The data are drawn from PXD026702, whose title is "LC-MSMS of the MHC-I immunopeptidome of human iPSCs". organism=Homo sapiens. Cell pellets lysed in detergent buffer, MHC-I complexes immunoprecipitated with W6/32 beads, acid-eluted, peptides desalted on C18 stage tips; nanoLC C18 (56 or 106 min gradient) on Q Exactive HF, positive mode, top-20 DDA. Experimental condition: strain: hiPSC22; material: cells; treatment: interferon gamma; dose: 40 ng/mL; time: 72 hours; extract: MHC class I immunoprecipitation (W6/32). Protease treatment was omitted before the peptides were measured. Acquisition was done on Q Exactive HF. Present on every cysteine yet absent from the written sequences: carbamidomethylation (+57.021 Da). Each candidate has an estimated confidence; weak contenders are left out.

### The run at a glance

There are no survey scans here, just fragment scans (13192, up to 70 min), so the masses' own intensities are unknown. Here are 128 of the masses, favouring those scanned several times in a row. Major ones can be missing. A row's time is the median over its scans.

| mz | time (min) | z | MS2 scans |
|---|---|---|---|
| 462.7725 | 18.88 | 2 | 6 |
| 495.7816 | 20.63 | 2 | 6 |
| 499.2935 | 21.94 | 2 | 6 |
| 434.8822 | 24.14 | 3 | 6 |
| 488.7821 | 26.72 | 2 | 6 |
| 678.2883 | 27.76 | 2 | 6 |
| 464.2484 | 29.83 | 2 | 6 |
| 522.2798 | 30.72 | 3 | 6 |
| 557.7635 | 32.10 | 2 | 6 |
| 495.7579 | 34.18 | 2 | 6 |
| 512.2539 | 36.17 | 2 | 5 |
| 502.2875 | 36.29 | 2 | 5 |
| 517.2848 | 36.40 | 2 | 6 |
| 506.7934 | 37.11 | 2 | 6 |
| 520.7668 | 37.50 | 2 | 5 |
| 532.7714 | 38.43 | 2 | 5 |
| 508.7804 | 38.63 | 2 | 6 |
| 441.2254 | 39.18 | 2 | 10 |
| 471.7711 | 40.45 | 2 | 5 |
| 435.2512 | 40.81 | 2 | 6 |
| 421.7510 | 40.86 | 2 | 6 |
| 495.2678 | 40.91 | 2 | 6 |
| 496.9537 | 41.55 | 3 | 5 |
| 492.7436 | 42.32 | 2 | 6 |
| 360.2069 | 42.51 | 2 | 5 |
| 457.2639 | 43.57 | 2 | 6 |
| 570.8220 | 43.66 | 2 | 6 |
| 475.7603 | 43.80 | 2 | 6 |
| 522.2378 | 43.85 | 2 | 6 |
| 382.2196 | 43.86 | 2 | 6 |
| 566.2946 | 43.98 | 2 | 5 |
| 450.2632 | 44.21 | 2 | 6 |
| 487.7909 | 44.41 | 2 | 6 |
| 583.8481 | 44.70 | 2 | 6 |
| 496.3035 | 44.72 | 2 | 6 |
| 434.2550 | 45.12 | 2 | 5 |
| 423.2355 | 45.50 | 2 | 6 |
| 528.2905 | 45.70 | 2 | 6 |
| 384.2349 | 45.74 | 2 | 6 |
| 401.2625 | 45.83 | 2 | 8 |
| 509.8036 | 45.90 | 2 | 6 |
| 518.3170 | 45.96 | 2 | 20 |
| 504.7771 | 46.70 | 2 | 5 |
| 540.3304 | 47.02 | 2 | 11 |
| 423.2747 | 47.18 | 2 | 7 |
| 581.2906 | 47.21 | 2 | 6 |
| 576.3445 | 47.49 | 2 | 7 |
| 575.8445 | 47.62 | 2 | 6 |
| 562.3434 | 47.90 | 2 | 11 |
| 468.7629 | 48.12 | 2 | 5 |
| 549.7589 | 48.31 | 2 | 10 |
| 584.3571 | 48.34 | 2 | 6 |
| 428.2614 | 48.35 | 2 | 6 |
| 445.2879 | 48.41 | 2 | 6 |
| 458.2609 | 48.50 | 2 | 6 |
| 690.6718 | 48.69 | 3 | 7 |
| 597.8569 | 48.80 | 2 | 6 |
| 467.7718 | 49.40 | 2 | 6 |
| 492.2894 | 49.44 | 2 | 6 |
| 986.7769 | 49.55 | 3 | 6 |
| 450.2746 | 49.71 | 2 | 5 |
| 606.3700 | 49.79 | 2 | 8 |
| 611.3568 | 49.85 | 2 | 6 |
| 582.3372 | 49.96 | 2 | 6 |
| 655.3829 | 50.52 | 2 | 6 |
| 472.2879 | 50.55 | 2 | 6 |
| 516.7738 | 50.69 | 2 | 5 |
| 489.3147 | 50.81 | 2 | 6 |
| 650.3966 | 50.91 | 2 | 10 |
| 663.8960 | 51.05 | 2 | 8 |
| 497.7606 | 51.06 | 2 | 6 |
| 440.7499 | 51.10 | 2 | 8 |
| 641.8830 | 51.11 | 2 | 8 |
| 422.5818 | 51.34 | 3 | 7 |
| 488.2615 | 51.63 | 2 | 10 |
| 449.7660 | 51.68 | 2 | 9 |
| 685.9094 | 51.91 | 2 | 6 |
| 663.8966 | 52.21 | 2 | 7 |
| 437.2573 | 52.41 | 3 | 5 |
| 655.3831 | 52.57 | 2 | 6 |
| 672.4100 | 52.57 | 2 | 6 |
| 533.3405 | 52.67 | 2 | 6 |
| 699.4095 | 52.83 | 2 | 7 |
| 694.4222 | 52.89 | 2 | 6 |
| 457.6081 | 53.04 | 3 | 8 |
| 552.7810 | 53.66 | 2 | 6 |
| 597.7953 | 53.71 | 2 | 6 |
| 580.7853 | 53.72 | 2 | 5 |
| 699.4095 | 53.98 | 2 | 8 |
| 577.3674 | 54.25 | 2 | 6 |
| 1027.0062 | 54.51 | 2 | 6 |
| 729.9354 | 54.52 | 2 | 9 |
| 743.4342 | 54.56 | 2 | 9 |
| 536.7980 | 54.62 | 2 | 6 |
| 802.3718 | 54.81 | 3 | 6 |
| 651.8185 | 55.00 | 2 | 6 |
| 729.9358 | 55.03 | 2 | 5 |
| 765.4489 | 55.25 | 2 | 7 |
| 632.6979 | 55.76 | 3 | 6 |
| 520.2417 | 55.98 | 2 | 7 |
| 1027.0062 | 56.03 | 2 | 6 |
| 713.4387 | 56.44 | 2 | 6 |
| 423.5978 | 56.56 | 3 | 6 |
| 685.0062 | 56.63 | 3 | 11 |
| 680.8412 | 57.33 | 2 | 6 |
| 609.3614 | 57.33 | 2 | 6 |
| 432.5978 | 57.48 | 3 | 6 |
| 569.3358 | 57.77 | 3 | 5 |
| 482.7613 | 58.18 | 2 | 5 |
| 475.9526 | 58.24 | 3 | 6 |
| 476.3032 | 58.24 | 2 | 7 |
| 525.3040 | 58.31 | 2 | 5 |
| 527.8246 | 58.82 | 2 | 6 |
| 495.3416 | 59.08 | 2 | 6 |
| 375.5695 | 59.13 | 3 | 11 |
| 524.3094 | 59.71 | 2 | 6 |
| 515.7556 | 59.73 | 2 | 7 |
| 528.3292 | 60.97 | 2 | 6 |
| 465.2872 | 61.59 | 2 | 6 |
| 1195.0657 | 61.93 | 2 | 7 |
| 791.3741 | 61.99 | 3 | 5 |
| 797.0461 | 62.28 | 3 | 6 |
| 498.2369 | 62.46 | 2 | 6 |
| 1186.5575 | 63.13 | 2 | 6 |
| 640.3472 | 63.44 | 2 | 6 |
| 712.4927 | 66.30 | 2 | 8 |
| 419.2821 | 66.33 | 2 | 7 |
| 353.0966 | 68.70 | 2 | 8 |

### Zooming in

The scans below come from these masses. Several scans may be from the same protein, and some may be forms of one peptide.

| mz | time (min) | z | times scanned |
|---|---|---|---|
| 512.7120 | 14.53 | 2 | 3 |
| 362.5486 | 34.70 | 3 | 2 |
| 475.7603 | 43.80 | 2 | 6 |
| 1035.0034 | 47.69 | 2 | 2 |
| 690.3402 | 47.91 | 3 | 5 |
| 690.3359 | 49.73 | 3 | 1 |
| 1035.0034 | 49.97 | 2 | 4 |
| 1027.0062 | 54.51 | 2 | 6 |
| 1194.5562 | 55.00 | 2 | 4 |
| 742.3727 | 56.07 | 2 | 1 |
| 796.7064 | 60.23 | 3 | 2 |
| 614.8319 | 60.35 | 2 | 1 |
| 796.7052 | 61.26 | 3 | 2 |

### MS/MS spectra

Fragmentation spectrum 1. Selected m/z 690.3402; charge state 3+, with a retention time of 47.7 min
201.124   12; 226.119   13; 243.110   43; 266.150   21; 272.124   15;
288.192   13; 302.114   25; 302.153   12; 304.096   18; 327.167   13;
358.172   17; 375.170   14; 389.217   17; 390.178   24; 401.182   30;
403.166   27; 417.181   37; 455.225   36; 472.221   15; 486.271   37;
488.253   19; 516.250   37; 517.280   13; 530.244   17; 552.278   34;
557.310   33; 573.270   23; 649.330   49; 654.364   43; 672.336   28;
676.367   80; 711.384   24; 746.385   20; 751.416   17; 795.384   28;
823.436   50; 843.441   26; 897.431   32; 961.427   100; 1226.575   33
Assignment: GVAGMPPFGM[Oxidation]PPAPPPPPPQN
Est. probability: 65%
Other possibilities: GVAGM[Oxidation]PPFGMPPAPPPPPPQN (20%)
Same sequence; the site is what is uncertain.
Protein: Splicing factor 1 (SF1, Q15637)
Peaks accounted for (first sequence):
243.110  y2-H2O+
266.150  PPA internal
302.153  PFG internal
358.172  y3+
389.217  PPPP internal
455.225  y4+
486.271  PPPPP internal
517.280  PPPPQ internal
552.278  y5+
557.310  PPAPPP internal
649.330  y6+
746.385  y7+
843.441  y8+
897.431  b10-CH4SO+
961.427  b10+
1226.575  b13+

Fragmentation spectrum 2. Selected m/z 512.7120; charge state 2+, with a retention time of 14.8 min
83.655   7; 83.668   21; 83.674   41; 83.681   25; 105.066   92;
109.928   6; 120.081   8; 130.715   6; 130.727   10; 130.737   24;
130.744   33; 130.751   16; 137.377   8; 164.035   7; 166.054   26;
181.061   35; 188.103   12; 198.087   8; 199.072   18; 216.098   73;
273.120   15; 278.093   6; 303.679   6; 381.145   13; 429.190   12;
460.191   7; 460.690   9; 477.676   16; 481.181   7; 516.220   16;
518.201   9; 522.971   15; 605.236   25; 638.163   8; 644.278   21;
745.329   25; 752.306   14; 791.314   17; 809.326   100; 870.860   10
Assignment: SQGFSHSQM[Oxidation]
Est. probability: 99%
Protein: Mucin-16 (MUC16, Q8WXI7)
Peaks accounted for:
120.081  immonium F
166.054  y1+
188.103  a2+
198.087  b2-H2O+
199.072  b2-NH3+
216.098  b2+
273.120  b3+
381.145  y3+
429.190  GFSH internal
460.191  y8-H2O++
518.201  y4+
605.236  y5+
644.278  b6+
745.329  y7-CH4SO+
752.306  y6+
791.314  y7-H2O+
809.326  y7+

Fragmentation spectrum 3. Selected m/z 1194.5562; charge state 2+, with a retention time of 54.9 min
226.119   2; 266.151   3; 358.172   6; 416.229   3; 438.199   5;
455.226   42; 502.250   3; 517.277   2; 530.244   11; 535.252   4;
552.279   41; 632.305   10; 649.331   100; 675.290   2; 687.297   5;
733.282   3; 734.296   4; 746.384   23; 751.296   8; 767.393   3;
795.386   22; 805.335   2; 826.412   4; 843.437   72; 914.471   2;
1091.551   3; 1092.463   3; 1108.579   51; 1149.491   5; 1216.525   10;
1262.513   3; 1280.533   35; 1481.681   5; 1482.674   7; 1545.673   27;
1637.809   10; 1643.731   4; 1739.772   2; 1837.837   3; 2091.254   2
Assignment: MGMGVAGM[Oxidation]PPFGMPPAPPPPPPQN
Est. probability: 55%
Other possibilities: MGM[Oxidation]GVAGMPPFGMPPAPPPPPPQN (30%); M[Oxidation]GMGVAGMPPFGMPPAPPPPPPQN (5%)
Same sequence; the site is what is uncertain.
Protein: Splicing factor 1 (SF1, Q15637)
Peaks accounted for (first sequence):
226.119  PQ internal
266.151  PPA internal
358.172  y3+
438.199  y4-NH3+
455.226  y4+
517.277  PPPPQ internal
530.244  PPFGM internal
535.252  y5-NH3+
552.279  y5+
632.305  y6-NH3+
649.331  y6+
687.297  b8-CH4SO+
733.282  b8-H2O+
746.384  y7+
751.296  b8+
826.412  y8-NH3+
843.437  y8+
914.471  y9+
1091.551  y11-NH3+
1092.463  b11+
1108.579  y11+
1149.491  b12+
1216.525  b13-CH4SO+
1262.513  b13-H2O+
1280.533  b13+
1481.681  b16-CH4SO+
1482.674  b16-CH4SO+ iso1
1545.673  b16+
1637.809  y16+
1739.772  b18+

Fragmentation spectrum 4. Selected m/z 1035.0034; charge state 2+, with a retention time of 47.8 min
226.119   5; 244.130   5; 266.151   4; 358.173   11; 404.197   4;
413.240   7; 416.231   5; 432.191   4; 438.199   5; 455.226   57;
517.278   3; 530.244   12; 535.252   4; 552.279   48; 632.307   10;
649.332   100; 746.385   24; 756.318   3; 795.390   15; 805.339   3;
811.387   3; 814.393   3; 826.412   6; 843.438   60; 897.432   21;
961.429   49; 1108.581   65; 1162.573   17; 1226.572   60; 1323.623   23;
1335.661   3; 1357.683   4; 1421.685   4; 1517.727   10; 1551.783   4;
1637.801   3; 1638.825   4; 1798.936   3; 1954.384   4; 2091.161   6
Assignment: GVAGMPPFGM[Oxidation]PPAPPPPPPQN
Est. probability: 55%
Other possibilities: GVAGM[Oxidation]PPFGMPPAPPPPPPQN (35%)
Same sequence; the site is what is uncertain.
Protein: Splicing factor 1 (SF1, Q15637)
Peaks accounted for (first sequence):
226.119  PQ internal
266.151  PPA internal
358.173  y3+
438.199  y4-NH3+
455.226  y4+
517.278  PPPPQ internal
535.252  y5-NH3+
552.279  y5+
632.307  y6-NH3+
649.332  y6+
746.385  y7+
814.393  b9+
826.412  y8-NH3+
843.438  y8+
897.432  b10-CH4SO+
961.429  b10+
1108.581  y11+
1162.573  b13-CH4SO+
1226.572  b13+
1323.623  b14+
1517.727  b16+

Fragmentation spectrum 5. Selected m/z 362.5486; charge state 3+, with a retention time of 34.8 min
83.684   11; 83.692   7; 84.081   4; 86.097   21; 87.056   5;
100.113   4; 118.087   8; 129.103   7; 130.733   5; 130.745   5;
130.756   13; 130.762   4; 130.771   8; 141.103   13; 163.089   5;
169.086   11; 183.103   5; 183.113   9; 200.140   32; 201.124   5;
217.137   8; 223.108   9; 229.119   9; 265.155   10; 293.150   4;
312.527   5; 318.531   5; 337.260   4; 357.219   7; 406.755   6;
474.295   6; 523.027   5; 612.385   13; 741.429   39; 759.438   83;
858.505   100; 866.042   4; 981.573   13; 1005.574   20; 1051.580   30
Assignment: NIVERVKEV
Est. probability: 99%
Protein: E3 ubiquitin-protein ligase TRIM22 (TRIM22, Q8IYM9)
Peaks accounted for:
84.081  immonium K-NH3
86.097  immonium L/I
87.056  a1+
118.087  y1+
200.140  a2+
229.119  y2-H2O+
357.219  y3-H2O+
474.295  y4+
612.385  y5-H2O+
741.429  y6-H2O+
759.438  y6+
858.505  y7+

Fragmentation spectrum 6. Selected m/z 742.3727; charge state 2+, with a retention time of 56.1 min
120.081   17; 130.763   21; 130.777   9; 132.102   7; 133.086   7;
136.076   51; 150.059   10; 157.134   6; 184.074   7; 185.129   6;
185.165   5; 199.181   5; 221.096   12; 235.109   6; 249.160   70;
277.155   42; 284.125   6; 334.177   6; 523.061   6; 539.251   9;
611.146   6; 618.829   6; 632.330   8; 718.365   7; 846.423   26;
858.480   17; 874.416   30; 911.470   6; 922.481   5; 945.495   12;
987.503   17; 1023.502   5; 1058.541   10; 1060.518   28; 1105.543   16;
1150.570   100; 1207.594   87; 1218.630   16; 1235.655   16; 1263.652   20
Assignment: YLFDVQRNNIAM
Est. probability: 99%
Protein: ATP synthase peripheral stalk subunit b, mitochondrial (ATP5PB, P24539)
Peaks accounted for:
120.081  immonium F
136.076  immonium Y
150.059  y1+
157.134  IA-CO internal
185.129  IA internal
221.096  y2+
249.160  a2+
277.155  b2+
334.177  y3+
539.251  b4+
632.330  b10++
718.365  y6+
846.423  y7+
922.481  b7+
945.495  y8+
1060.518  y9+
1150.570  b9+
1207.594  y10+
1235.655  a10+
1263.652  b10+

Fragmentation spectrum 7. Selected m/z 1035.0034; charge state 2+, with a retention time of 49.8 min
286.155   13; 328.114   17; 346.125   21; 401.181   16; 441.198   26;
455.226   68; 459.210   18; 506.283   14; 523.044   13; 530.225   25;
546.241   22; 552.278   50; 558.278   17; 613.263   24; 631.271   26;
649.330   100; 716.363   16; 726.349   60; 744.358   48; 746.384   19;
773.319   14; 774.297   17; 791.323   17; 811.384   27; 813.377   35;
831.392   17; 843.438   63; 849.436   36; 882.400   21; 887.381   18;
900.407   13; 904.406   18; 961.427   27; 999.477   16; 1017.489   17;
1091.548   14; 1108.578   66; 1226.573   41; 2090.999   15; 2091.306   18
Assignment: GVAGM[Oxidation]PPFGMPPAPPPPPPQN
Est. probability: 45%
Other possibilities: GVAGMPPFGM[Oxidation]PPAPPPPPPQN (40%)
Same sequence; the site is what is uncertain.
Protein: Splicing factor 1 (SF1, Q15637)
Peaks accounted for (first sequence):
455.226  y4+
552.278  y5+
649.330  y6+
746.384  y7+
843.438  y8+
961.427  b10+
1091.548  y11-NH3+
1108.578  y11+
1226.573  b13+

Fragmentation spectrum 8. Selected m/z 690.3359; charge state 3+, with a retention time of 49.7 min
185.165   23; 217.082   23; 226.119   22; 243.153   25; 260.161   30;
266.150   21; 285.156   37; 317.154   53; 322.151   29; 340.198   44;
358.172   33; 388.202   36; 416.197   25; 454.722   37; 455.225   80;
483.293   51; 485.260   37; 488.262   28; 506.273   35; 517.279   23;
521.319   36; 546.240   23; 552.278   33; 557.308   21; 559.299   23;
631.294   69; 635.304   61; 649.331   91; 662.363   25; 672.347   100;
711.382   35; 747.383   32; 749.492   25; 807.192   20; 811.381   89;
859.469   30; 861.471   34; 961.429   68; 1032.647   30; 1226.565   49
Assignment: GVAGMPPFGM[Oxidation]PPAPPPPPPQN
Est. probability: 90%
Protein: Splicing factor 1 (SF1, Q15637)
Peaks accounted for:
266.150  PPA internal
285.156  b4+
358.172  y3+
388.202  a5+
416.197  b5+
455.225  y4+
517.279  PPPPQ internal
546.240  PPFGM[Oxidation] internal
552.278  y5+
557.308  PPAPPP internal
649.331  y6+
961.429  b10+
1226.565  b13+

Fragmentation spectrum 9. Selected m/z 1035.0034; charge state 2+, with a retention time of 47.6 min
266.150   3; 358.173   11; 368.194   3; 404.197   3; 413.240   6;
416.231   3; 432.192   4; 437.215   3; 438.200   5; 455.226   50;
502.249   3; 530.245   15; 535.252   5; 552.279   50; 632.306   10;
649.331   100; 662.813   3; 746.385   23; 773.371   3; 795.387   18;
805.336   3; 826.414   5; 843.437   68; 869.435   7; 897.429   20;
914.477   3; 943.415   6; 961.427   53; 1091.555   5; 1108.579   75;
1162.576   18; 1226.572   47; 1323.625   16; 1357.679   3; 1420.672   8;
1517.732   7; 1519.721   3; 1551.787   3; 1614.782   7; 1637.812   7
The same neutral mass as scan 8, in a different charge state, but 2 min earlier. A modification may sit on another residue here, which would move the fragments between the two sites. The peaks in common include that scan's b10+, b13+, y3+, y4+, y5+ and y6+.
Assignment: GVAGM[Oxidation]PPFGMPPAPPPPPPQN
Est. probability: 99%
Protein: Splicing factor 1 (SF1, Q15637)
Peaks accounted for:
266.150  PPA internal
358.173  y3+
368.194  b5-CH4SO+
404.197  a5+
432.192  b5+
437.215  y4-H2O+
438.200  y4-NH3+
455.226  y4+
530.245  PPFGM internal
535.252  y5-NH3+
552.279  y5+
632.306  y6-NH3+
649.331  y6+
746.385  y7+
773.371  b8+
826.414  y8-NH3+
843.437  y8+
897.429  b10-CH4SO+
914.477  y9+
943.415  b10-H2O+
961.427  b10+
1091.555  y11-NH3+
1108.579  y11+
1162.576  b13-CH4SO+
1226.572  b13+
1323.625  b14+
1420.672  b15+
1517.732  b16+
1614.782  b17+
1637.812  y16+

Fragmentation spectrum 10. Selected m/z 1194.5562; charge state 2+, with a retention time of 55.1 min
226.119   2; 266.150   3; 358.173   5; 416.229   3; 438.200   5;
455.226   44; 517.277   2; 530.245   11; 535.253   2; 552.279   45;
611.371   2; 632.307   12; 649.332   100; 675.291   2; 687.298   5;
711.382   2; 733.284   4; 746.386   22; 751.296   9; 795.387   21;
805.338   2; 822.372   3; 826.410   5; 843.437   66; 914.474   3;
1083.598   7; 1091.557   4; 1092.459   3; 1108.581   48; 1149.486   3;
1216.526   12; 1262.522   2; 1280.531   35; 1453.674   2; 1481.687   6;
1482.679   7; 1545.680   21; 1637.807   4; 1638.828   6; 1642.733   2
Compared with scan 9, this peptide measures about 319.11 Da heavier. The peaks in common include that scan's y4+, y5+, y6+, y7+, y8+, y9+, y11+ and y16+. Moved by the same mass: that scan's b5+ to 751.296 (b8+ here), b10+ to 1280.531 (b13+ here), b13+ to 1545.680 (b16+ here), b14+ to 1642.733 (b17+ here).
Assignment: MGMGVAGM[Oxidation]PPFGMPPAPPPPPPQN
Est. probability: 55%
Other possibilities: MGM[Oxidation]GVAGMPPFGMPPAPPPPPPQN (30%); M[Oxidation]GMGVAGMPPFGMPPAPPPPPPQN (5%)
Same sequence; the site is what is uncertain.
Protein: Splicing factor 1 (SF1, Q15637)
Peaks accounted for (first sequence):
226.119  PQ internal
266.150  PPA internal
358.173  y3+
438.200  y4-NH3+
455.226  y4+
517.277  PPPPQ internal
530.245  PPFGM internal
535.253  y5-NH3+
552.279  y5+
632.307  y6-NH3+
649.332  y6+
687.298  b8-CH4SO+
733.284  b8-H2O+
746.386  y7+
751.296  b8+
826.410  y8-NH3+
843.437  y8+
914.474  y9+
1091.557  y11-NH3+
1108.581  y11+
1149.486  b12+
1216.526  b13-CH4SO+
1262.522  b13-H2O+
1280.531  b13+
1545.680  b16+
1637.807  y16+
1642.733  b17+

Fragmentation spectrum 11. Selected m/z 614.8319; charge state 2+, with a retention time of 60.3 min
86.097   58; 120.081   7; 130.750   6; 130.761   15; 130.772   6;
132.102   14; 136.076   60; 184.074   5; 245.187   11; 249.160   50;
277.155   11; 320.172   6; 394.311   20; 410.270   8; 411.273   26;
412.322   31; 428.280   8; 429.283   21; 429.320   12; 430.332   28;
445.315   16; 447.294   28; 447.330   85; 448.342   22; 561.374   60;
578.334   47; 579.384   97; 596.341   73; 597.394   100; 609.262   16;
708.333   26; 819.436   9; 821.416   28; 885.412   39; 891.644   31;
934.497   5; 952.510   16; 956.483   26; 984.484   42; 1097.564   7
Assignment: YLNDLHEVLL
Est. probability: 90%
Protein: G1/S-specific cyclin-E1 (CCNE1, P24864)
Peaks accounted for:
86.097  immonium L/I
132.102  y1+
136.076  immonium Y
245.187  y2+
249.160  a2+
277.155  b2+
885.412  b7+
934.497  y8-H2O+
952.510  y8+
956.483  a8+
984.484  b8+
1097.564  b9+

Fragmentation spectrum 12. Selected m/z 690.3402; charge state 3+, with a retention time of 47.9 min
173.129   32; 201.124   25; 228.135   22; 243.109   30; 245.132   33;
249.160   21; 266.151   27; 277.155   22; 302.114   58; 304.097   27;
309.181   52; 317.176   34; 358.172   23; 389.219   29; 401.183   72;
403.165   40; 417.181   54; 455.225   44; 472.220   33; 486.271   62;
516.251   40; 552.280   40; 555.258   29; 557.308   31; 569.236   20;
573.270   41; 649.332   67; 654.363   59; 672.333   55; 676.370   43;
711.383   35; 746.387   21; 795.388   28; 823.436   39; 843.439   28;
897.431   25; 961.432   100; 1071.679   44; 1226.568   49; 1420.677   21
Same neutral mass as scan 9, at another charge and at about the same time. A modification may sit on another residue here, which would move the fragments between the two sites. The peaks in common include that scan's b13+, b15+, y3+, y4+, y5+, y6+, y7+ and y8+.
Assignment: GVAGMPPFGM[Oxidation]PPAPPPPPPQN
Est. probability: 65%
Other possibilities: GVAGM[Oxidation]PPFGMPPAPPPPPPQN (20%)
Same sequence; the site is what is uncertain.
Protein: Splicing factor 1 (SF1, Q15637)
Peaks accounted for (first sequence):
228.135  b3+
243.109  y2-H2O+
266.151  PPA internal
358.172  y3+
389.219  PPPP internal
455.225  y4+
486.271  PPPPP internal
552.280  y5+
557.308  PPAPPP internal
649.332  y6+
746.387  y7+
843.439  y8+
897.431  b10-CH4SO+
961.432  b10+
1226.568  b13+
1420.677  b15+

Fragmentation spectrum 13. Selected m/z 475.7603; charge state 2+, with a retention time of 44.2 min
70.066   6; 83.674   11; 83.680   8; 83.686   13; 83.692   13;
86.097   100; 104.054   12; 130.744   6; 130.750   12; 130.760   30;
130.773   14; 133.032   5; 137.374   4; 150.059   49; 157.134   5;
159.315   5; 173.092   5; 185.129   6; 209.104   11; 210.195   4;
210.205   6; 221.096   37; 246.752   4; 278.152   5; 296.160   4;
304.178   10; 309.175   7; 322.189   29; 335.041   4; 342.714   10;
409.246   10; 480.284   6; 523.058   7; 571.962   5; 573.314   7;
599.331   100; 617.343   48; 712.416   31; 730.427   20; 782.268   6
Assignment: HAIPPTLAM
Est. probability: 99%
Protein: CCR4-NOT transcription complex subunit 1 (CNOT1, A5YKK6)
Peaks accounted for:
70.066  immonium P
86.097  immonium L/I
104.054  immonium M
150.059  y1+
157.134  AI-CO internal
185.129  AI internal
209.104  b2+
221.096  y2+
278.152  PPT-H2O internal
296.160  PPT internal
304.178  b3-H2O+
309.175  b6++
322.189  b3+
409.246  IPPT internal
480.284  PPTLA internal
599.331  b6-H2O+
617.343  b6+
712.416  b7-H2O+
730.427  b7+

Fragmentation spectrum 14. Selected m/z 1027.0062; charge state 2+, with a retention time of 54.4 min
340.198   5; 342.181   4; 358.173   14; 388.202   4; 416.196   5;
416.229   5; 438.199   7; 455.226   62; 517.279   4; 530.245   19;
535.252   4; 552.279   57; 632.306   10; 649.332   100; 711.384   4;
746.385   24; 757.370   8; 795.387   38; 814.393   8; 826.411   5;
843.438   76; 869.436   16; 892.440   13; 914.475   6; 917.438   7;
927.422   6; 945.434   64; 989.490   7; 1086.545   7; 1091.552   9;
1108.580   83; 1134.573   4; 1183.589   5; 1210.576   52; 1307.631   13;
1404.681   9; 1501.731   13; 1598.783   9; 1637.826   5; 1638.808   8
Relative to scan 8, the neutral mass is about 15.99 Da lighter. Recurring here: that scan's b5+, y3+, y4+, y5+ and y6+. Shifted by that mass: that scan's b10+ to 945.434, b13+ to 1210.576.
Assignment: GVAGMPPFGMPPAPPPPPPQN
Est. probability: 99%
Protein: Splicing factor 1 (SF1, Q15637)
Peaks accounted for:
342.181  PPF internal
358.173  y3+
388.202  a5+
416.196  b5+
438.199  y4-NH3+
455.226  y4+
517.279  PPPPQ internal
530.245  PPFGM internal
535.252  y5-NH3+
552.279  y5+
632.306  y6-NH3+
649.332  y6+
746.385  y7+
757.370  b8+
814.393  b9+
826.411  y8-NH3+
843.438  y8+
914.475  y9+
917.438  a10+
927.422  b10-H2O+
945.434  b10+
1091.552  y11-NH3+
1108.580  y11+
1210.576  b13+
1307.631  b14+
1404.681  b15+
1501.731  b16+
1598.783  b17+
1637.826  y16+

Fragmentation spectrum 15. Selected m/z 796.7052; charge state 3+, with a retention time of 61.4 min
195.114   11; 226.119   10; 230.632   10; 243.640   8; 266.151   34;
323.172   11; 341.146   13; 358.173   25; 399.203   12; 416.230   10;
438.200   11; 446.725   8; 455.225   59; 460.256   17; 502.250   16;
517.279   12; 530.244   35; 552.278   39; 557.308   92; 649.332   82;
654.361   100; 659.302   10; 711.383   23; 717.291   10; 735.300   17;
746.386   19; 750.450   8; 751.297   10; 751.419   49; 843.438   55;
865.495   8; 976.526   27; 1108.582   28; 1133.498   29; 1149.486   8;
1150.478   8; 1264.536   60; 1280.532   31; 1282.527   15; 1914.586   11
Compared with scan 9, this peptide measures about 319.10 Da heavier. Shared peaks include that scan's y3+, y4+, y5+, y6+, y7+, y8+ and y11+. Shifted by that mass: scan 9's b10+ to 1280.532 (b13+ here).
Assignment: MGMGVAGMPPFGM[Oxidation]PPAPPPPPPQN
Est. probability: 90%
Protein: Splicing factor 1 (SF1, Q15637)
Peaks accounted for:
195.114  PP internal
226.119  PQ internal
266.151  PPA internal
323.172  PPQ internal
341.146  y3-NH3+
358.173  y3+
399.203  PPFG internal
438.200  y4-NH3+
455.225  y4+
460.256  PPAPP internal
517.279  PPPPQ internal
552.278  y5+
557.308  PPAPPP internal
649.332  y6+
717.291  b8-H2O+
735.300  b8+
746.386  y7+
843.438  y8+
1108.582  y11+
1133.498  b12+
1280.532  b13+

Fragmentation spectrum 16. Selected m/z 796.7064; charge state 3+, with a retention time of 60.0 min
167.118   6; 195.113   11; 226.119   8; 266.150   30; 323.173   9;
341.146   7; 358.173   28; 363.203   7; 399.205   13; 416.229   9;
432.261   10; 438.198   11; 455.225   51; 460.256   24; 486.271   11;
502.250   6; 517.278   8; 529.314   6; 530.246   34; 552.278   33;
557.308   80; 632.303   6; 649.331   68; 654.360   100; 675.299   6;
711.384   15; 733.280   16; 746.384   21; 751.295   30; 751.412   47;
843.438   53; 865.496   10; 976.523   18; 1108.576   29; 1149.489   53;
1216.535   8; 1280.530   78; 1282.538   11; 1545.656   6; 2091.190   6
Assignment: MGMGVAGM[Oxidation]PPFGMPPAPPPPPPQN
Est. probability: 35%
Other possibilities: MGM[Oxidation]GVAGMPPFGMPPAPPPPPPQN (35%); M[Oxidation]GMGVAGMPPFGMPPAPPPPPPQN (15%)
Same sequence; the site is what is uncertain.
Protein: Splicing factor 1 (SF1, Q15637)
Peaks accounted for (first sequence):
167.118  PP-CO internal
195.113  PP internal
226.119  PQ internal
266.150  PPA internal
323.173  PPQ internal
341.146  y3-NH3+
358.173  y3+
363.203  PPAP internal
399.205  PPFG internal
438.198  y4-NH3+
455.225  y4+
460.256  PPAPP internal
486.271  PPPPP internal
517.278  PPPPQ internal
530.246  PPFGM internal
552.278  y5+
557.308  PPAPPP internal
632.303  y6-NH3+
649.331  y6+
733.280  b8-H2O+
746.384  y7+
751.295  b8+
843.438  y8+
1108.576  y11+
1149.489  b12+
1216.535  b13-CH4SO+
1280.530  b13+

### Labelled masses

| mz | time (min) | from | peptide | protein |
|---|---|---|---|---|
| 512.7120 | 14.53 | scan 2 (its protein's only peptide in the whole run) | SQGFSHSQM[Oxidation] | MUC16 (rests on one peptide) |
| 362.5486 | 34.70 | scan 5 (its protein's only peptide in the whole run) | NIVERVKEV | TRIM22 (rests on one peptide) |
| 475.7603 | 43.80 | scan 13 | HAIPPTLAM | CNOT1 |
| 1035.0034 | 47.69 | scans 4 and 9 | GVAGM[Oxidation]PPFGMPPAPPPPPPQN | SF1 |
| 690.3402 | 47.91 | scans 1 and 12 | GVAGMPPFGM[Oxidation]PPAPPPPPPQN (site uncertain) | SF1 |
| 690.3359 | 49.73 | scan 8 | GVAGMPPFGM[Oxidation]PPAPPPPPPQN | SF1 |
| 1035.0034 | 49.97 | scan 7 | GVAGM[Oxidation]PPFGMPPAPPPPPPQN (site uncertain) | SF1 |
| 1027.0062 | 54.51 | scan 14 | GVAGMPPFGMPPAPPPPPPQN | SF1 |
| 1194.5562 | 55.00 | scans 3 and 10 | MGMGVAGM[Oxidation]PPFGMPPAPPPPPPQN (site uncertain) | SF1 |
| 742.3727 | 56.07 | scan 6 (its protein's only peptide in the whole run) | YLFDVQRNNIAM | ATP5PB (rests on one peptide) |
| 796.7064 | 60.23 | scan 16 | MGMGVAGM[Oxidation]PPFGMPPAPPPPPPQN (site uncertain) | SF1 |
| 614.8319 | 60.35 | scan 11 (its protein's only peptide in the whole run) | YLNDLHEVLL | CCNE1 (rests on one peptide) |
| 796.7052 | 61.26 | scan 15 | MGMGVAGMPPFGM[Oxidation]PPAPPPPPPQN | SF1 |

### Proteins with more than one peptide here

- Scans 1, 3, 4, 7, 8, 9, 10, 12, 14, 15 and 16: 2 peptides of Splicing factor 1 (SF1, Q15637). These scans cover residues 616-639 of its 639 residues.